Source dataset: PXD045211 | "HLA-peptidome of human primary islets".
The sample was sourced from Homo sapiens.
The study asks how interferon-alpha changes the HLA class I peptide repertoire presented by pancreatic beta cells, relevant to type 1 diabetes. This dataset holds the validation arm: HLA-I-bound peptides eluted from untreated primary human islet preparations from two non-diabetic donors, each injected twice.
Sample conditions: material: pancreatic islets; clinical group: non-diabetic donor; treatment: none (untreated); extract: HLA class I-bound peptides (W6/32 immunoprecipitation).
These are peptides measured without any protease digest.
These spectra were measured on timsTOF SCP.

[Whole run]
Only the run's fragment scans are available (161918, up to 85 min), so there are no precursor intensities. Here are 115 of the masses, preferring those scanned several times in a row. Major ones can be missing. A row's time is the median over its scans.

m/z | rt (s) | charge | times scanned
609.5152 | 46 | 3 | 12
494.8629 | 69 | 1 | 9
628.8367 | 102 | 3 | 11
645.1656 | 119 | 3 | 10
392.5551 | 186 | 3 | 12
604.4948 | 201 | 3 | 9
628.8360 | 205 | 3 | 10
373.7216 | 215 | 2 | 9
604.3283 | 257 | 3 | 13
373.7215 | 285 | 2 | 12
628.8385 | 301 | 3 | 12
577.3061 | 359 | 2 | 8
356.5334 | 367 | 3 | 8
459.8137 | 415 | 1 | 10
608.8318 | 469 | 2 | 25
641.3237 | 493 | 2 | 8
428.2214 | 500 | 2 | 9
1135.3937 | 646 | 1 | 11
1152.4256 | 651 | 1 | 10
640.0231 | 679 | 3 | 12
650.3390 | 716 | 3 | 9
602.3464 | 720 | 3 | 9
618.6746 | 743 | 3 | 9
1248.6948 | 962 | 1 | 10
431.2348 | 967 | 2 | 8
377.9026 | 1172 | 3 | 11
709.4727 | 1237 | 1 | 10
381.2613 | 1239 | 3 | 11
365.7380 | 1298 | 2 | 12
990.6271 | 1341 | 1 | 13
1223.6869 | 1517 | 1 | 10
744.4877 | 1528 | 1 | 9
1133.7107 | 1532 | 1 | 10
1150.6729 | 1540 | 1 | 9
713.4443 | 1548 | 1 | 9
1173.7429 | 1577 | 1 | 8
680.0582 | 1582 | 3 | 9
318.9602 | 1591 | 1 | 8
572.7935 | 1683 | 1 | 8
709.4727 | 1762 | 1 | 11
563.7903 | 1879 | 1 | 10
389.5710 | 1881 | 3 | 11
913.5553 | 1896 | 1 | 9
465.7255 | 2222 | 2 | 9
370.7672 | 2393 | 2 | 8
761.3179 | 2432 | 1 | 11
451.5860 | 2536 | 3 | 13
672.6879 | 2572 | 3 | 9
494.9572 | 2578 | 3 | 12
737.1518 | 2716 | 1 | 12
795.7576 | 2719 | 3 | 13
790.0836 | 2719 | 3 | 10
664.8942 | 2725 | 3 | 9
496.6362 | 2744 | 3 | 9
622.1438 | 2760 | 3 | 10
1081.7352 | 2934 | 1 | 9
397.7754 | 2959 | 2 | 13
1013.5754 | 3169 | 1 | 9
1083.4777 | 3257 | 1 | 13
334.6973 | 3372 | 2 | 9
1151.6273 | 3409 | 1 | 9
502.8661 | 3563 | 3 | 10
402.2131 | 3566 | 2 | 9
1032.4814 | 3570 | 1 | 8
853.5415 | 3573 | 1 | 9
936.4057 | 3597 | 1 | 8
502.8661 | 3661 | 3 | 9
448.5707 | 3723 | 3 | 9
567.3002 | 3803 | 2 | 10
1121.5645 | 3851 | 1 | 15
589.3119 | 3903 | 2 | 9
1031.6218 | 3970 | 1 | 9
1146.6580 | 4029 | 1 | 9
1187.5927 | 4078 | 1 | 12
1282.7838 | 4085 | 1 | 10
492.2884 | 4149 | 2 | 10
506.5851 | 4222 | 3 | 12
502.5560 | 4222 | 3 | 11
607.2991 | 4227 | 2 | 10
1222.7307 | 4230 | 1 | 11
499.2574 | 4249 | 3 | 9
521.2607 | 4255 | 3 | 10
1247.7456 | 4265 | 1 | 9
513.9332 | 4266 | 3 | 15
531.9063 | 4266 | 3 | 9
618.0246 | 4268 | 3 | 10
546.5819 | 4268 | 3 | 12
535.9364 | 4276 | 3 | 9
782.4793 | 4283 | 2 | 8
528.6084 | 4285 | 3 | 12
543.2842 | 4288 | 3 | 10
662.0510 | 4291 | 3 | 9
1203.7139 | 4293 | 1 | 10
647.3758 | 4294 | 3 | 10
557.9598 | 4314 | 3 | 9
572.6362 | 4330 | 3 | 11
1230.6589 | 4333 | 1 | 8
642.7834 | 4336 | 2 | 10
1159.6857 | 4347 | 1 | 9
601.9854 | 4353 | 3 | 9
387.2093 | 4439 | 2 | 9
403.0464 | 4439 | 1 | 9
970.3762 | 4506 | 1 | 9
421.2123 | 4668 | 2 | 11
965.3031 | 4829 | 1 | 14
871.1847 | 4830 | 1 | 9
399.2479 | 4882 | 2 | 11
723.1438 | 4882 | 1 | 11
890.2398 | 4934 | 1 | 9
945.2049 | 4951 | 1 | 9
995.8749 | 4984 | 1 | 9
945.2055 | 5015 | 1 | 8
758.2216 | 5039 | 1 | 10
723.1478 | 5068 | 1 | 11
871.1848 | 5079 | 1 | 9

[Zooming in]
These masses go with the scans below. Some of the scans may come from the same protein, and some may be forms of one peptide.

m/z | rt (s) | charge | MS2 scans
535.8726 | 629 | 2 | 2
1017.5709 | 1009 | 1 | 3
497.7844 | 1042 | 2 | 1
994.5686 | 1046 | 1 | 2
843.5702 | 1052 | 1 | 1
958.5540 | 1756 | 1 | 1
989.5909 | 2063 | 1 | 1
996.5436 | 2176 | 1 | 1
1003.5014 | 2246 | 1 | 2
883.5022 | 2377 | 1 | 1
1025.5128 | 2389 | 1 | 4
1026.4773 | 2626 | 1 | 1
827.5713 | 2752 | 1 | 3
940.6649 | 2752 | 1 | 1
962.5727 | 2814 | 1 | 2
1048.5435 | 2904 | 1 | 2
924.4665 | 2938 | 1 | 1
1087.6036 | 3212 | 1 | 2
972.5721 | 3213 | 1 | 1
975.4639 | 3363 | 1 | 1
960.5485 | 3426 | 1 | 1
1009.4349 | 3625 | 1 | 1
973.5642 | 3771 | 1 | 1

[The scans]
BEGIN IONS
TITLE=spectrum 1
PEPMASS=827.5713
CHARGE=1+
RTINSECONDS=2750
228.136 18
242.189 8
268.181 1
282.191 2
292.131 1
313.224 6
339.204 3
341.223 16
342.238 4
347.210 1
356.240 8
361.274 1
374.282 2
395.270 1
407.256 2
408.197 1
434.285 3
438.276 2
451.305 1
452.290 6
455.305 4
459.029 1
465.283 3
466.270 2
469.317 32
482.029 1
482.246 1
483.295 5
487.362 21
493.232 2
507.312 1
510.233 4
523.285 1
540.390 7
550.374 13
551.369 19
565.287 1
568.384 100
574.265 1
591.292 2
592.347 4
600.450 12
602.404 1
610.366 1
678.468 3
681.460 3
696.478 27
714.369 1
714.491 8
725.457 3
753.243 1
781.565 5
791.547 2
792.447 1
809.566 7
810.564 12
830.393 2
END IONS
Leading candidate: LNIKVKL (90%)
Peak identities: 568.38 b5, 469.32 b4, 696.48 b6, 487.36 y4, 551.37 b5-NH3, 228.14 b2, 341.22 b3, 550.37 b5-H2O, 600.45 y5, 810.56 parent-NH3, 242.19 y2-H2O, 714.49 y6, 540.39 a5, 809.57 parent-H2O, 313.22 a3, 452.29 b4-NH3, 455.31 internal NIKV, 678.47 b6-H2O, 451.31 b4-H2O

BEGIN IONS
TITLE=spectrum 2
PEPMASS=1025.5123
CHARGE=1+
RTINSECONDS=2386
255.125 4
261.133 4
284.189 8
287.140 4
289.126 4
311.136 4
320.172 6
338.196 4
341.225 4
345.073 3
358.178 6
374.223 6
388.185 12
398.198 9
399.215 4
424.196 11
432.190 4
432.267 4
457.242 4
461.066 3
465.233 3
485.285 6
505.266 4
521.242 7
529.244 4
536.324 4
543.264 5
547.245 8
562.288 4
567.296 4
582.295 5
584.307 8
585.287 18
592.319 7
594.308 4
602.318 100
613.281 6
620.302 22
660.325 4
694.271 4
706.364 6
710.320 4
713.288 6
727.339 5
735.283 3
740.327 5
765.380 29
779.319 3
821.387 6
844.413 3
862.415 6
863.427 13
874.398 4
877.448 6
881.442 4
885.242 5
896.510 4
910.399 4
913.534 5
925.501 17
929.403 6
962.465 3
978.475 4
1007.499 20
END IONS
Leading candidate: YPYPVSNSV (99%)
Source protein: Ataxin-2-like protein (ATXN2L, Q8WWM7)
Peak identities: 602.32 y6, 765.38 y7, 620.30 b5, 1007.50 parent-H2O, 585.29 y6-NH3, 388.19 y4-H2O, 424.20 b3, 584.31 y6-H2O, 521.24 b4, 592.32 a5, 358.18 internal PYP, 821.39 b7, 505.27 y5, 457.24 internal PYPV, 844.41 y8-H2O

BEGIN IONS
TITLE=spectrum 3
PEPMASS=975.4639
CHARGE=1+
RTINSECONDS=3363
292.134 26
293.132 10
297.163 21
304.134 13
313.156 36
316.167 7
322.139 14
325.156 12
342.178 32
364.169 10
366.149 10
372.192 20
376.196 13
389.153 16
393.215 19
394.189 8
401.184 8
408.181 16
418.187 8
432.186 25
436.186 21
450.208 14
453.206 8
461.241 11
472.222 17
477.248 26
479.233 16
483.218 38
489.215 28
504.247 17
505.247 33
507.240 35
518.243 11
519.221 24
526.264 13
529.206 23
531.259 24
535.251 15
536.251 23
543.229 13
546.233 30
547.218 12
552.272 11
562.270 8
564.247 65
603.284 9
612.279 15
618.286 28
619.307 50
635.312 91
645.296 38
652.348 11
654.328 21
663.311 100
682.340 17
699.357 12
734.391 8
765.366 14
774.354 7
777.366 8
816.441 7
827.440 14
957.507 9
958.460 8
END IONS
Leading candidate: SAYQGGVFF (95%)
Source protein: Ubiquitin-conjugating enzyme E2 D1 (UBE2D1, P51668)
Peak identities: 663.31 b7, 635.31 a7, 564.25 b6, 645.30 b7-H2O, 313.16 y2, 507.24 b5, 342.18 internal QGGV, 546.23 b6-H2O, 489.22 b5-H2O, 432.19 b4-H2O, 536.25 a6, 654.33 y6, 479.23 a5, 322.14 b3, 450.21 b4, 526.26 y5, 547.22 b6-NH3, 958.46 parent-NH3

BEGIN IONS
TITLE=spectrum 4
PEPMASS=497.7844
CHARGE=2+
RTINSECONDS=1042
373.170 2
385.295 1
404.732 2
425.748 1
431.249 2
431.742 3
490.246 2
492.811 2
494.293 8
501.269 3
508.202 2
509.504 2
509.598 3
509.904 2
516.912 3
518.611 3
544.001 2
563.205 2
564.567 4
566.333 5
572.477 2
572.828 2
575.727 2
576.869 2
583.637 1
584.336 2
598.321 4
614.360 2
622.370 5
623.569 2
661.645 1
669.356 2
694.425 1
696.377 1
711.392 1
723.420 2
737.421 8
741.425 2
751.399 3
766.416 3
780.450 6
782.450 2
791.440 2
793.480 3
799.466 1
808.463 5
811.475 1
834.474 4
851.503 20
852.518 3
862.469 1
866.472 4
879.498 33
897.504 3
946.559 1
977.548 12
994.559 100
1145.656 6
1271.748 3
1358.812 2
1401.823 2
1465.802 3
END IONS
Leading candidate: KEDKPPLAP (99%)
Source protein: Ataxin-2-like protein (ATXN2L, Q8WWM7)
Peak identities: 994.56 parent, 879.50 b8, 851.50 a8, 737.42 y7, 494.29 y5, 808.46 b7, 598.32 b5, 866.47 y8, 501.27 b4, 852.52 a8 M+1, 431.74 b8-NH3^2, 431.25 b8-H2O^2, 404.73 b7^2, 791.44 b7-NH3, 373.17 b3, 862.47 b8-NH3

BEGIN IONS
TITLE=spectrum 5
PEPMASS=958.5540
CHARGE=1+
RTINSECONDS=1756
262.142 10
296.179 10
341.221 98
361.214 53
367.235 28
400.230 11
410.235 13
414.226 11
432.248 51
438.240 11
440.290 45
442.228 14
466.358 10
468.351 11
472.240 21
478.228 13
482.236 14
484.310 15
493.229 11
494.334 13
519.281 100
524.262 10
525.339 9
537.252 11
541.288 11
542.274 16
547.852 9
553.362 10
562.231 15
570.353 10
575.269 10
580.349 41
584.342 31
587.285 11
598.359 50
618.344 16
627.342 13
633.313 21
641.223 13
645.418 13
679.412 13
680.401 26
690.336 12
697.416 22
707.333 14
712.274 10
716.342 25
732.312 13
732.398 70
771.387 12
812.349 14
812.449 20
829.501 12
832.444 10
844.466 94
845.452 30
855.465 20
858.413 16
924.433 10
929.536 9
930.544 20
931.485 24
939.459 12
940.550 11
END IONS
Leading candidate: ILNVSAVDK (99%)
Source protein: Heat shock cognate 71 kDa protein (HSPA8, P11142)
Peak identities: 519.28 y5, 341.22 b3, 732.40 y7, 361.21 y3, 432.25 y4, 598.36 b6, 440.29 b4, 580.35 b6-H2O, 680.40 b7-NH3, 697.42 b7, 812.45 b8, 618.34 y6, 679.41 b7-H2O, 940.55 parent-H2O, 262.14 y2

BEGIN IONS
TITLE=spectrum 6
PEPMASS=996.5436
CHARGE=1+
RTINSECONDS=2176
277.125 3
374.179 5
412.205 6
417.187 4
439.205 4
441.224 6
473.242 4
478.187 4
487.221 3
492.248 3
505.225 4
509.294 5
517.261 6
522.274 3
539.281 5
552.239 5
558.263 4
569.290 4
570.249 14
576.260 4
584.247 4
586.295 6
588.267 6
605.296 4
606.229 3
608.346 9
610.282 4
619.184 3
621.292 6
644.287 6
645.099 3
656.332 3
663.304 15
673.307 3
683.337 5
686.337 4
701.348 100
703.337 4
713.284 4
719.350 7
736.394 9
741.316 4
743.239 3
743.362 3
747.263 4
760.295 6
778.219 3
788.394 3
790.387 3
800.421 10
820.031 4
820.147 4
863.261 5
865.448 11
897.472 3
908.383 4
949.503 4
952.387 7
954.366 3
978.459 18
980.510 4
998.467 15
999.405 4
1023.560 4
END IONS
Leading candidate: VPVPSQQEI (99%)
Source protein: Pre-mRNA-splicing factor ISY1 homolog (ISY1, Q9ULR0)
Peak identities: 701.35 y6, 570.25 internal PSQQE, 865.45 b8, 800.42 y7, 608.35 b6, 736.39 b7, 517.26 y4, 586.30 y5-H2O, 683.34 y6-H2O, 897.47 y8

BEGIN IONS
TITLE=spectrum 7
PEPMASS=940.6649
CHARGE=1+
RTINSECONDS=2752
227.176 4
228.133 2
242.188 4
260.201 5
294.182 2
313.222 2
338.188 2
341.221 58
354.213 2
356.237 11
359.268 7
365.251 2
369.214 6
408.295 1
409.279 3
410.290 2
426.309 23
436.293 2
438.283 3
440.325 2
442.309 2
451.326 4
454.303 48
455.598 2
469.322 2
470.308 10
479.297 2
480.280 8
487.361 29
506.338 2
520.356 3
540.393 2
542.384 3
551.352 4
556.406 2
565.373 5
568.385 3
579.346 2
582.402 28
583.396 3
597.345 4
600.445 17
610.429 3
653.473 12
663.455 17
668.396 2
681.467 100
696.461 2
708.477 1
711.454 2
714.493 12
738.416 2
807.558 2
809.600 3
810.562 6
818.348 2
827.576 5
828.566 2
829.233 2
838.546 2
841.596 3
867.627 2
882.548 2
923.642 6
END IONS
Against scan 1, the neutral mass is about 113.09 Da heavier. Recurring here: that scan's y4, y5 and y6. Shifted by that mass: that scan's b2 to 341.22 (b3 here), b4 to 582.40 (b5 here), b5 to 681.47 (b6 here).
Leading candidate: LLNIKVKL (90%)
Peak identities: 681.47 b6, 341.22 b3, 454.30 b4, 487.36 y4, 582.40 b5, 426.31 a4, 600.45 y5, 663.46 b6-H2O, 653.47 a6, 714.49 y6, 356.24 internal NIK, 359.27 y3, 923.64 parent-NH3, 810.56 y7-NH3, 565.37 b5-NH3, 260.20 y2, 827.58 y7, 227.18 b2, 242.19 y2-H2O, 583.40 b5 M+1, 828.57 y7 M+1, 228.13 internal LN, 436.29 b4-H2O, 469.32 internal LNIK, 313.22 a3

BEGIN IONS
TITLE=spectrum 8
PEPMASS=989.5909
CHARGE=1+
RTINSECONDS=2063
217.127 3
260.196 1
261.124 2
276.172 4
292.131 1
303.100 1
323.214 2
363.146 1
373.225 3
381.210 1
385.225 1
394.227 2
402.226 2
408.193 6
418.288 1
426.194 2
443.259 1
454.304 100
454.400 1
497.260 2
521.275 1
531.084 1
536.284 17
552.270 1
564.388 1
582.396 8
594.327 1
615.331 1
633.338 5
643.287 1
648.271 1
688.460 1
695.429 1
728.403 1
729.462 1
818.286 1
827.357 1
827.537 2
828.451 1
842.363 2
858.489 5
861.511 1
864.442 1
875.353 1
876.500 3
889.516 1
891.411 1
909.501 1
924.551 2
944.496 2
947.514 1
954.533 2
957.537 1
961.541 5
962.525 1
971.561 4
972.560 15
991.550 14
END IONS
Leading candidate: YPFKPPKI (99%)
Source protein: Ubiquitin-conjugating enzyme E2 D1 (UBE2D1, P51668) (or a close relative)
Peak identities: 454.30 y4, 536.28 b4, 972.56 parent-NH3, 582.40 y5, 408.19 b3, 633.34 b5, 858.49 b7, 971.56 parent-H2O, 276.17 internal FK, 373.23 internal PFK, 261.12 b2, 729.46 y6, 615.33 b5-H2O, 260.20 y2, 695.43 internal PFKPPK

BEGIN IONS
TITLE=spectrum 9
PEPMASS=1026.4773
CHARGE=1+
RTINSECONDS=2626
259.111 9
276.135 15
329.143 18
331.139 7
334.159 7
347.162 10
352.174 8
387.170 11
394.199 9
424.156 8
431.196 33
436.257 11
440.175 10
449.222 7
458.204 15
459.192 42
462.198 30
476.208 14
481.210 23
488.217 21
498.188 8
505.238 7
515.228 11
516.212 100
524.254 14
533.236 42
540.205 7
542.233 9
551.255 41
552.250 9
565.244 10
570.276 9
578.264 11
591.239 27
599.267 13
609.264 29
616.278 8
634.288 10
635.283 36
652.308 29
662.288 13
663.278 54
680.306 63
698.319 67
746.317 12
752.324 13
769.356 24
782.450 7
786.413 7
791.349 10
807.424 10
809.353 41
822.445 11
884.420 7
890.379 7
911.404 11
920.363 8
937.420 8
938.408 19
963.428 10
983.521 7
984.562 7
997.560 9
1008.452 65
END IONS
Leading candidate: QEAFGFEQA (90%)
Source protein: Lysine-specific demethylase 5B (KDM5B, Q9UGL1)
Peak identities: 516.21 b5-NH3, 698.32 y6, 1008.45 parent-H2O, 680.31 b6, 663.28 b6-NH3, 459.19 b4-NH3, 533.24 b5, 809.35 b7, 551.26 y5, 462.20 internal GFEQ, 652.31 a6, 769.36 y7, 481.21 internal FGFE, 329.14 b3, 276.14 internal AFG, 458.20 b4-H2O, 476.21 b4, 662.29 b6-H2O, 752.32 y7-NH3, 515.23 b5-H2O, 791.35 b7-H2O, 347.16 y3, 552.25 y5 M+1, 920.36 b8-NH3, 937.42 b8, 505.24 a5

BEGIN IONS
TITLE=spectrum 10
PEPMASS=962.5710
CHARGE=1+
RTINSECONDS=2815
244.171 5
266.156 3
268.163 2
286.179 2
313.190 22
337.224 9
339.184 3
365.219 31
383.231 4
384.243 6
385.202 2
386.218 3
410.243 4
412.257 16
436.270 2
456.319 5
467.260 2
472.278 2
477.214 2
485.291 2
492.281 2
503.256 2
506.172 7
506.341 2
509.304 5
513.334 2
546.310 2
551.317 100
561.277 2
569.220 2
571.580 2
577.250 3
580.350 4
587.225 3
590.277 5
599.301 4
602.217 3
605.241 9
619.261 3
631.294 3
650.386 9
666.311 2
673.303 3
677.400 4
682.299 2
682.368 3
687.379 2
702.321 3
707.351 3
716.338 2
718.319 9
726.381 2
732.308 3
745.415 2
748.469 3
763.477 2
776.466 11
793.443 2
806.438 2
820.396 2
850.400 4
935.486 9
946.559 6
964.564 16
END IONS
Leading candidate: AQLVPAPVPA (99%)
Source protein: ProSAAS (PCSK1N, Q9UHG2)
Peak identities: 551.32 y6, 365.22 y4-H2O, 313.19 b3, 412.26 b4, 776.47 b8, 650.39 y7, 509.30 b5, 580.35 b6, 383.23 y4, 677.40 b7, 748.47 a8, 266.16 internal PAP, 268.16 y3-H2O, 286.18 y3, 492.28 b5-NH3, 763.48 y8

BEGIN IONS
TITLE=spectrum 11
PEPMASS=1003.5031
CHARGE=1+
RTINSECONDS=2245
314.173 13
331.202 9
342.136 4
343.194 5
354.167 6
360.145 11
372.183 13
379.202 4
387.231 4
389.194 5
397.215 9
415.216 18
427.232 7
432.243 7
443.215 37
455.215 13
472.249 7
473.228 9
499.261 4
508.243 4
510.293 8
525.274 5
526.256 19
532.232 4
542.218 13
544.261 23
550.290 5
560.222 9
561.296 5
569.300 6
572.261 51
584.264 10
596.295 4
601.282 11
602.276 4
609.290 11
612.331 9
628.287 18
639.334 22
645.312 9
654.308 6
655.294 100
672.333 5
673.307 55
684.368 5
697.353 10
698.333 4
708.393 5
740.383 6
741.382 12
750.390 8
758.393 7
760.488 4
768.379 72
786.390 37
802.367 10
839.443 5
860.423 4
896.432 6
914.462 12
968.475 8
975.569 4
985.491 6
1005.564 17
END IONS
Leading candidate: AEIETELQA (70%); else AEIEETLQA (20%)
More than one peptide fits the precursor and some of the fragments.
Peak identities, assuming the first: 655.29 b6-H2O, 768.38 b7-H2O, 673.31 b6, 443.22 b4, 786.39 b7, 544.26 b5, 526.26 b5-H2O, 415.22 a4, 372.18 internal EIE, 314.17 b3, 914.46 b8, 360.15 internal ETE, 331.20 y3, 473.23 internal EIET, 645.31 a6, 758.39 a7, 472.25 internal TELQ, 896.43 b8-H2O, 985.49 parent-H2O, 354.17 internal EIE-H2O, 561.30 y5, 672.33 y6-H2O, 342.14 internal ETE-H2O

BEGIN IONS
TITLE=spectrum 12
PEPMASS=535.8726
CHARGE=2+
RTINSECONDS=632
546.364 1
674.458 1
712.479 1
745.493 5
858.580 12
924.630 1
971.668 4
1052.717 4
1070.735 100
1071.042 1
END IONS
Leading candidate: VIIAKVTAKK (99%)
Source protein: MICOS complex subunit MIC27 (APOOL, Q6UXV4)
Peak identities: 1070.74 parent, 858.58 y8, 745.49 y7, 971.67 y9, 674.46 y6, 546.36 y5, 924.63 b9

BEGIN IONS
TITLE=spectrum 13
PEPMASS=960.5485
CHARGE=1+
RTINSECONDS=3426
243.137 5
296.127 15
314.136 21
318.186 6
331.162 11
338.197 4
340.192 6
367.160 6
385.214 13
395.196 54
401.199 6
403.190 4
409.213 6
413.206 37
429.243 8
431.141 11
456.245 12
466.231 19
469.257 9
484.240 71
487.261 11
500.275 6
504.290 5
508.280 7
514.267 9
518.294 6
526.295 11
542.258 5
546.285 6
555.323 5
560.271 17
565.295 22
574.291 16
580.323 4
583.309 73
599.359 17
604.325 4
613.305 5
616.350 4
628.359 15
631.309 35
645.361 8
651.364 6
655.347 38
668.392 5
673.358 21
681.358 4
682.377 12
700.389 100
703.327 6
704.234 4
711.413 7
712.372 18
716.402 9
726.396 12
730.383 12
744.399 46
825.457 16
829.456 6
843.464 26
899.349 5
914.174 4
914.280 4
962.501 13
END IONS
Leading candidate: FLPESVAVV (99%)
Source protein: Sodium/hydrogen exchanger 8 (SLC9A8, Q9Y2E8)
Peak identities: 700.39 y7, 583.31 internal PESVAV, 484.24 internal PESVA, 744.40 b7, 655.35 b6-H2O, 413.21 internal PESV, 843.46 b8, 673.36 b6, 314.14 internal PES, 574.29 b5, 825.46 b8-H2O, 296.13 internal PES-H2O, 726.40 b7-H2O, 682.38 y7-H2O, 487.26 b4, 716.40 a7, 645.36 a6, 340.19 internal LPE

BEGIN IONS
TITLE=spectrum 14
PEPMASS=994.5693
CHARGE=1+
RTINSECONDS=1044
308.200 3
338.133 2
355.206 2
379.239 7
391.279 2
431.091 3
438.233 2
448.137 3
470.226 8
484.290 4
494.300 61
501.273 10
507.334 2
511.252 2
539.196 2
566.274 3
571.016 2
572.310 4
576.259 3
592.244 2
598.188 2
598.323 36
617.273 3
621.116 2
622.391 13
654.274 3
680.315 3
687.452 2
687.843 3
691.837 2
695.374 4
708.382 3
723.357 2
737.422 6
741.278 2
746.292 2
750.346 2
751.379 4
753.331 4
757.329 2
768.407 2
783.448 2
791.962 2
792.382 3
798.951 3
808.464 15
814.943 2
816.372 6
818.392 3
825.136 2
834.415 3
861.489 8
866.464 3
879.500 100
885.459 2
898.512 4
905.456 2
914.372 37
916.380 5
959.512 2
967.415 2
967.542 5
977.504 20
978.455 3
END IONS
The same neutral mass as scan 4, in a different charge state and at about the same time. Shared peaks include scan 4's b4, b5, b7, b8, y5, y7 and y8.
Leading candidate: KEDKPPLAP (99%)
Source protein: Ataxin-2-like protein (ATXN2L, Q8WWM7)
Peak identities: 879.50 b8, 494.30 y5, 598.32 b5, 808.46 b7, 622.39 y6, 501.27 b4, 861.49 b8-H2O, 470.23 internal EDKP, 379.24 y4-H2O, 737.42 y7, 695.37 b6, 308.20 internal PPL, 866.46 y8, 438.23 internal DKPP

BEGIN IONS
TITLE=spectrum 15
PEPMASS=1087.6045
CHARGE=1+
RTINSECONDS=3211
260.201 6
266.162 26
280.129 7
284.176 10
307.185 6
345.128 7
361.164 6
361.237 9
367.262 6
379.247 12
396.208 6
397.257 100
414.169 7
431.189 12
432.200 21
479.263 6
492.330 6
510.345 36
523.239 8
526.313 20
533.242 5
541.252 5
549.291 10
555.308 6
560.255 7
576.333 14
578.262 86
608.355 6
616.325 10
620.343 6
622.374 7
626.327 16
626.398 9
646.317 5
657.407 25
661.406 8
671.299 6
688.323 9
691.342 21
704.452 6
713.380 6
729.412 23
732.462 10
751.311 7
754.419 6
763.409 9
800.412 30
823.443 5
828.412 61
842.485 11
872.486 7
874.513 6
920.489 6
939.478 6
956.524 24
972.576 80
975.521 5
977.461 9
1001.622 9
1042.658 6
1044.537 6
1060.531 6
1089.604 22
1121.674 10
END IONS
Leading candidate: DPFAFIHKI (99%)
Source protein: Lysine-specific demethylase 5B (KDM5B, Q9UGL1)
Peak identities: 397.26 y3, 578.26 b5, 972.58 y8, 828.41 b7, 510.35 y4, 800.41 a7, 266.16 internal HK, 657.41 y5, 956.52 b8, 691.34 b6, 526.31 internal FIHK, 431.19 b4, 379.25 y3-H2O, 560.26 b5-H2O, 939.48 b8-NH3, 492.33 y4-H2O, 713.38 internal PFAFIH, 479.26 internal FAFI, 260.20 y2

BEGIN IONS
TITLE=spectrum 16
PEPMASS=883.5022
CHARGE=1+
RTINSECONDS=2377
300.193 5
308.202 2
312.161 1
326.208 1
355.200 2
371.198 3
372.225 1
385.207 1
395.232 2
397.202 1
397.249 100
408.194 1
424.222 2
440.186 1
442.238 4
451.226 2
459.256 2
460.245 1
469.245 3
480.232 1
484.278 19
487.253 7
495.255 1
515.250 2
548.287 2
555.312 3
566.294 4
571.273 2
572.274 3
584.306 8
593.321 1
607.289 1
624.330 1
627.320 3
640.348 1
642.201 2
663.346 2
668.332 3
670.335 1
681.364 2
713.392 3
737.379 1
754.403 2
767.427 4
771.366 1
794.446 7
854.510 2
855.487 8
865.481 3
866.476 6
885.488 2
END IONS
Leading candidate: GLSAASPPLA (99%)
Source protein: ProSAAS (PCSK1N, Q9UHG2)
Peak identities: 397.25 y4, 484.28 y5, 584.31 b7, 487.25 b6, 794.45 b9, 866.48 parent-NH3, 300.19 y3, 566.29 b7-H2O, 555.31 y6, 713.39 y8, 865.48 parent-H2O, 469.25 b6-H2O, 459.26 a6, 308.20 internal PPL, 681.36 b8, 663.35 b8-H2O, 395.23 internal SPPL

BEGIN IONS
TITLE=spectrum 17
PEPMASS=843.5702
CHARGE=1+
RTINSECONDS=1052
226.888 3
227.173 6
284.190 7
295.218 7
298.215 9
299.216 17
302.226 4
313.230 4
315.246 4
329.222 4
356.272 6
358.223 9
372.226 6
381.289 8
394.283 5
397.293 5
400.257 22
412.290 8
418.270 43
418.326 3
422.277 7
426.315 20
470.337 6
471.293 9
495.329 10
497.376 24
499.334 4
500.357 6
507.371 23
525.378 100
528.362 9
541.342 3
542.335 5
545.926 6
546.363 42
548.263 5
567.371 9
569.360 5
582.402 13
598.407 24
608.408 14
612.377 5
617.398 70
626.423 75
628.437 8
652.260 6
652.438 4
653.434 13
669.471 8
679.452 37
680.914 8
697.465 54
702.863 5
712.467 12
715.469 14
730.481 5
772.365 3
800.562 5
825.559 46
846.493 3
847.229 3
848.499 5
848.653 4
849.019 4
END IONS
Leading candidate: IIAKVTAK (99%)
Source protein: MICOS complex subunit MIC27 (APOOL, Q6UXV4)
Peak identities: 525.38 b5, 626.42 b6, 617.40 y6, 697.47 b7, 825.56 parent-H2O, 418.27 y4, 546.36 y5, 679.45 b7-H2O, 497.38 a5, 507.37 b5-H2O, 400.26 y4-H2O, 426.32 b4, 608.41 b6-H2O, 712.47 y7-H2O, 298.22 b3, 528.36 y5-H2O, 412.29 internal IAKV, 669.47 a7, 227.17 b2, 730.48 y7, 329.22 internal KVT, 313.23 internal IAK

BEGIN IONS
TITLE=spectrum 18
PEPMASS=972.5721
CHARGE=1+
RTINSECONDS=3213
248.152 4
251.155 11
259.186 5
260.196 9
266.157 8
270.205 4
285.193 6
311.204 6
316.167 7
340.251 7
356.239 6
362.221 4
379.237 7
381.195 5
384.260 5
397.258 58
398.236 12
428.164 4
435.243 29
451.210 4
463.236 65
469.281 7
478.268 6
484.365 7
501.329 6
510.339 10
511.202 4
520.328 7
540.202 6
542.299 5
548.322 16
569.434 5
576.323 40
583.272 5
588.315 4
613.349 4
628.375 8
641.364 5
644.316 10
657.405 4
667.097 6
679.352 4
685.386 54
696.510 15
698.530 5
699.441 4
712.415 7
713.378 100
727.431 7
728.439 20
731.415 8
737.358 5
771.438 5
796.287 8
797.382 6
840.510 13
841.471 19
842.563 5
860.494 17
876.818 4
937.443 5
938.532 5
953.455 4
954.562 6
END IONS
Relative to scan 15, this peptide measures about 115.03 Da lighter. The peaks in common include scan 15's y2, y3, y4 and y5. Shifted by that mass: scan 15's b5 to 463.24 (b4 here), b6 to 576.32 (b5 here), b7 to 713.38 (b6 here).
Leading candidate: PFAFIHKI (99%)
Source protein: Lysine-specific demethylase 5B (KDM5B, Q9UGL1)
Peak identities: 713.38 b6, 463.24 b4, 397.26 y3, 685.39 a6, 576.32 b5, 435.24 a4, 728.44 y6, 841.47 b7, 548.32 a5, 251.16 internal IH, 510.34 y4, 260.20 y2, 266.16 internal HK, 316.17 b3, 954.56 parent-H2O, 657.41 y5

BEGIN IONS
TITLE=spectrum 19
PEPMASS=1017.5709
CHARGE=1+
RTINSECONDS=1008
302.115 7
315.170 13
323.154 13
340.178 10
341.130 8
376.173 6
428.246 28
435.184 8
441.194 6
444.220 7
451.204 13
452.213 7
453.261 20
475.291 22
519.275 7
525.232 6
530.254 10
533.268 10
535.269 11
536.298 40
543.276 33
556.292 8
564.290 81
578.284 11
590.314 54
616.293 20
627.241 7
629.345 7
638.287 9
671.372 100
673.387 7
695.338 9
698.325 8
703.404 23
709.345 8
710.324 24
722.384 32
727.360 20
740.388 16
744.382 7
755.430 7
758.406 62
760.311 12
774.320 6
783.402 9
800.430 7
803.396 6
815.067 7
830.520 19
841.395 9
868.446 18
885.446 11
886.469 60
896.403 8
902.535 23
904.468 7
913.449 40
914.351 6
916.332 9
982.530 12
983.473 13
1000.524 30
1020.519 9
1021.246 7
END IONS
Leading candidate: DAKLDKSQI (99%)
Source protein: Heat shock cognate 71 kDa protein (HSPA8, P11142)
Peak identities: 671.37 b6, 758.41 b7, 886.47 b8, 590.31 y5, 543.28 b5, 1000.52 parent-NH3, 428.25 b4, 703.40 y6, 902.54 y8, 475.29 y4, 868.45 b8-H2O, 740.39 b7-H2O, 315.17 b3

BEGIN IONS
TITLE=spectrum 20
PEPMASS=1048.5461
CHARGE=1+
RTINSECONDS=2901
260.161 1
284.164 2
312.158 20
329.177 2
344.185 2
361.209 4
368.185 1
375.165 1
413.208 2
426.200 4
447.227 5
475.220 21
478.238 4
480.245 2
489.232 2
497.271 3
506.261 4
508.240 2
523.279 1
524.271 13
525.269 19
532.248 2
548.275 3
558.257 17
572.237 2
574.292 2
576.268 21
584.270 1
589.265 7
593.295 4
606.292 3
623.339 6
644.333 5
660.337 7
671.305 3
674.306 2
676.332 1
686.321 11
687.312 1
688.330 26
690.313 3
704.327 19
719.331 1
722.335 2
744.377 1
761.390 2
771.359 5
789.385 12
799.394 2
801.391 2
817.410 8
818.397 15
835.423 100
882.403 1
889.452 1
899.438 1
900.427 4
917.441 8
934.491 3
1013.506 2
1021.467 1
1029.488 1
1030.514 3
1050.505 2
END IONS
Leading candidate: NVPDVYTQI (99%)
Source protein: Sperm-associated antigen 16 protein (SPAG16, Q8N0X2)
Peak identities: 835.42 y7, 688.33 b6, 475.22 internal PDVY, 576.27 internal PDVYT, 312.16 internal VPD, 704.33 internal PDVYTQ, 525.27 b5, 818.40 y7-NH3, 524.27 y4, 789.39 b7, 817.41 y7-H2O, 917.44 b8, 660.34 a6, 623.34 y5, 506.26 y4-H2O, 361.21 y3, 426.20 b4, 671.31 b6-NH3, 1030.51 parent-H2O, 934.49 y8, 497.27 a5, 761.39 a7, 508.24 b5-NH3, 260.16 y2, 889.45 a8

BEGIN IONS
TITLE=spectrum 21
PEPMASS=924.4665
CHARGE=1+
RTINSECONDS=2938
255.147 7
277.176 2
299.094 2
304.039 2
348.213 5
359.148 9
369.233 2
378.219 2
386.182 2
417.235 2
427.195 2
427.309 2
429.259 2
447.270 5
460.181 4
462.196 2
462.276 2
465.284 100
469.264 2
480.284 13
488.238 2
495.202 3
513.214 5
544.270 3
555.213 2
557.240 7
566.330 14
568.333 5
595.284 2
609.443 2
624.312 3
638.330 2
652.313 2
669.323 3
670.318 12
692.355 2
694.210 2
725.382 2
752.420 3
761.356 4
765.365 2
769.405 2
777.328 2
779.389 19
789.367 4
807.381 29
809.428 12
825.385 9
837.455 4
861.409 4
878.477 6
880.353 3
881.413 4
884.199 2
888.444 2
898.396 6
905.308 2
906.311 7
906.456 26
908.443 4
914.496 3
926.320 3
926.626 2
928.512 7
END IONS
Leading candidate: DGWTPLHV (99%)
Source protein: Ankyrin repeat and SOCS box protein 7 (ASB7, Q9H672)
Peak identities: 465.28 y4, 807.38 b7, 906.46 parent-H2O, 779.39 a7, 566.33 y5, 670.32 b6, 809.43 y7, 359.15 b3, 255.15 y2, 557.24 b5, 447.27 y4-H2O, 789.37 b7-H2O, 460.18 b4, 752.42 y6, 652.31 b6-H2O

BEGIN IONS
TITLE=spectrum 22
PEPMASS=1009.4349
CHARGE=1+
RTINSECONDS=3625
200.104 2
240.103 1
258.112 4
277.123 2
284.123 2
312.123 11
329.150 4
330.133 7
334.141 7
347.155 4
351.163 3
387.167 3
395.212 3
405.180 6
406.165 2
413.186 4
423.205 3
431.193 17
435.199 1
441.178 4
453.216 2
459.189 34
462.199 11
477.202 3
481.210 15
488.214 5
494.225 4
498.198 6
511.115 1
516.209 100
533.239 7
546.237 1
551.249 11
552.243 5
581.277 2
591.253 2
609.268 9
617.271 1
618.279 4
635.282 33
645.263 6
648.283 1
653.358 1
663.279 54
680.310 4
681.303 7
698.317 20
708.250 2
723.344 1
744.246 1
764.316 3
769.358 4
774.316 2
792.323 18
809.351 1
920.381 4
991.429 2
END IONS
Compared with scan 9, the neutral mass is about 17.04 Da lighter. Shared peaks include scan 9's y3, y5, y6 and y7. Moved by the same mass: scan 9's b6 to 663.28, b7 to 792.32, b8 to 920.38.
Leading candidate: (-17.03)-QEAFGFEQA (99%)
Source protein: Lysine-specific demethylase 5B (KDM5B, Q9UGL1)
Peak identities: 516.21 b5, 663.28 b6, 459.19 b4, 635.28 a6, 698.32 y6, 792.32 b7, 431.19 a4, 481.21 internal FGFE, 551.25 y5, 312.12 b3, 462.20 internal GFEQ, 533.24 y5-H2O, 334.14 internal GFE, 405.18 internal FEQ, 498.20 b5-H2O, 645.26 b6-H2O, 488.21 a5, 552.24 y5 M+1, 441.18 b4-H2O, 258.11 internal EQ, 494.23 y4, 680.31 y6-H2O, 920.38 b8, 329.15 y3-H2O, 347.16 y3, 769.36 y7, 387.17 internal FEQ-H2O, 477.20 y4-NH3, 423.21 internal AFGF, 277.12 internal FE, 774.32 b7-H2O, 284.12 a3, 200.10 y2-H2O, 991.43 parent-H2O, 240.10 internal EQ-H2O

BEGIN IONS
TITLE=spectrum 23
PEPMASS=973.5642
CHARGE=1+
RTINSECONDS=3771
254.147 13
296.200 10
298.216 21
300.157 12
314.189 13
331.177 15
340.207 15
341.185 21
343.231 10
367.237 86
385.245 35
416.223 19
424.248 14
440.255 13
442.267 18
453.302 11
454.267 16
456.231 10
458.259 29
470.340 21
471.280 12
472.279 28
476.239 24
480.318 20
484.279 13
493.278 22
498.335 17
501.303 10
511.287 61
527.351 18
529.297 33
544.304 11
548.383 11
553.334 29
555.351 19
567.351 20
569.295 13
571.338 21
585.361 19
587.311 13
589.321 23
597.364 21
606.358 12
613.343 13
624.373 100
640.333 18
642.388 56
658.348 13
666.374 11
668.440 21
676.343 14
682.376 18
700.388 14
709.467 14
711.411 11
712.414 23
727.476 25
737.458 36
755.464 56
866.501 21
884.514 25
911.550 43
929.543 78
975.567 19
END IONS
Leading candidate: ALLSLSGLEA (99%)
Source protein: Beta-2-microglobulin (B2M, P61769)
Peak identities: 624.37 b7-H2O, 642.39 b7, 755.46 b8, 737.46 b8-H2O, 385.25 b4, 727.48 a8, 884.51 b9, 476.24 y5, 589.32 y6, 298.22 b3, 470.34 a5, 866.50 b9-H2O, 480.32 b5-H2O, 567.35 b6-H2O, 585.36 b6, 498.34 b5, 676.34 y7, 658.35 y7-H2O, 300.16 internal GLE

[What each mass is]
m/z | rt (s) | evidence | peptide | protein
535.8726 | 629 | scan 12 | VIIAKVTAKK | APOOL
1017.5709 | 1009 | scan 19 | DAKLDKSQI | HSPA8
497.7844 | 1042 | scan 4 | KEDKPPLAP | ATXN2L
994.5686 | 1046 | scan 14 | KEDKPPLAP | ATXN2L
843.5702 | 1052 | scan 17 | IIAKVTAK | APOOL
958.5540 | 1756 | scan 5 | ILNVSAVDK | HSPA8
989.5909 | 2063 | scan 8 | YPFKPPKI | UBE2D1 (or a close relative)
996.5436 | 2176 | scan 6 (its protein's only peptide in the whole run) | VPVPSQQEI | ISY1 (rests on one peptide)
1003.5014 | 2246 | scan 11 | AEIETELQA (uncertain) | -
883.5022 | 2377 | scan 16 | GLSAASPPLA | PCSK1N
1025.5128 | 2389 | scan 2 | YPYPVSNSV | ATXN2L
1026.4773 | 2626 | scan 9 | QEAFGFEQA | KDM5B
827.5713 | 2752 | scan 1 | LNIKVKL | -
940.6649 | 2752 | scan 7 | LLNIKVKL | -
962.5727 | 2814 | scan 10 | AQLVPAPVPA | PCSK1N
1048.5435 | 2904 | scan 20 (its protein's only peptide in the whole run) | NVPDVYTQI | SPAG16 (rests on one peptide)
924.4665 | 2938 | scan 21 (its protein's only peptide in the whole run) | DGWTPLHV | ASB7 (rests on one peptide)
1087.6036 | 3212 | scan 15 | DPFAFIHKI | KDM5B
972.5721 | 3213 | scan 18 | PFAFIHKI | KDM5B
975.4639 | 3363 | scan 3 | SAYQGGVFF | UBE2D1
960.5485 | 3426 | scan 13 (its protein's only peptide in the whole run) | FLPESVAVV | SLC9A8 (rests on one peptide)
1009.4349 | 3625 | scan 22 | (-17.03)-QEAFGFEQA | KDM5B
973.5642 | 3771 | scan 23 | ALLSLSGLEA | B2M

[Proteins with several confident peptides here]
- Scans 2, 4 and 14: 2 peptides of Ataxin-2-like protein (ATXN2L, Q8WWM7). These scans cover residues 606-614 and 729-737 of its 1075 residues.
- Scans 3 and 8: 2 peptides of Ubiquitin-conjugating enzyme E2 D1 (UBE2D1, P51668). These scans cover residues 43-51 and 60-67 of its 147 residues. 1 of the peptides could also come from a close relative.
- Scans 5 and 19: 2 peptides of Heat shock cognate 71 kDa protein (HSPA8, P11142). These scans cover residues 323-331 and 485-493 of its 646 residues.
- Scans 9, 15, 18 and 22: 3 peptides of Lysine-specific demethylase 5B (KDM5B, Q9UGL1). These scans cover residues 44-52 and 365-373 of its 1544 residues.
- Scans 10 and 16: 2 peptides of ProSAAS (PCSK1N, Q9UHG2). These scans cover residues 42-51 and 152-161 of its 260 residues.
- Scans 12 and 17: 2 peptides of MICOS complex subunit MIC27 (APOOL, Q6UXV4). These scans cover residues 158-167 of its 268 residues.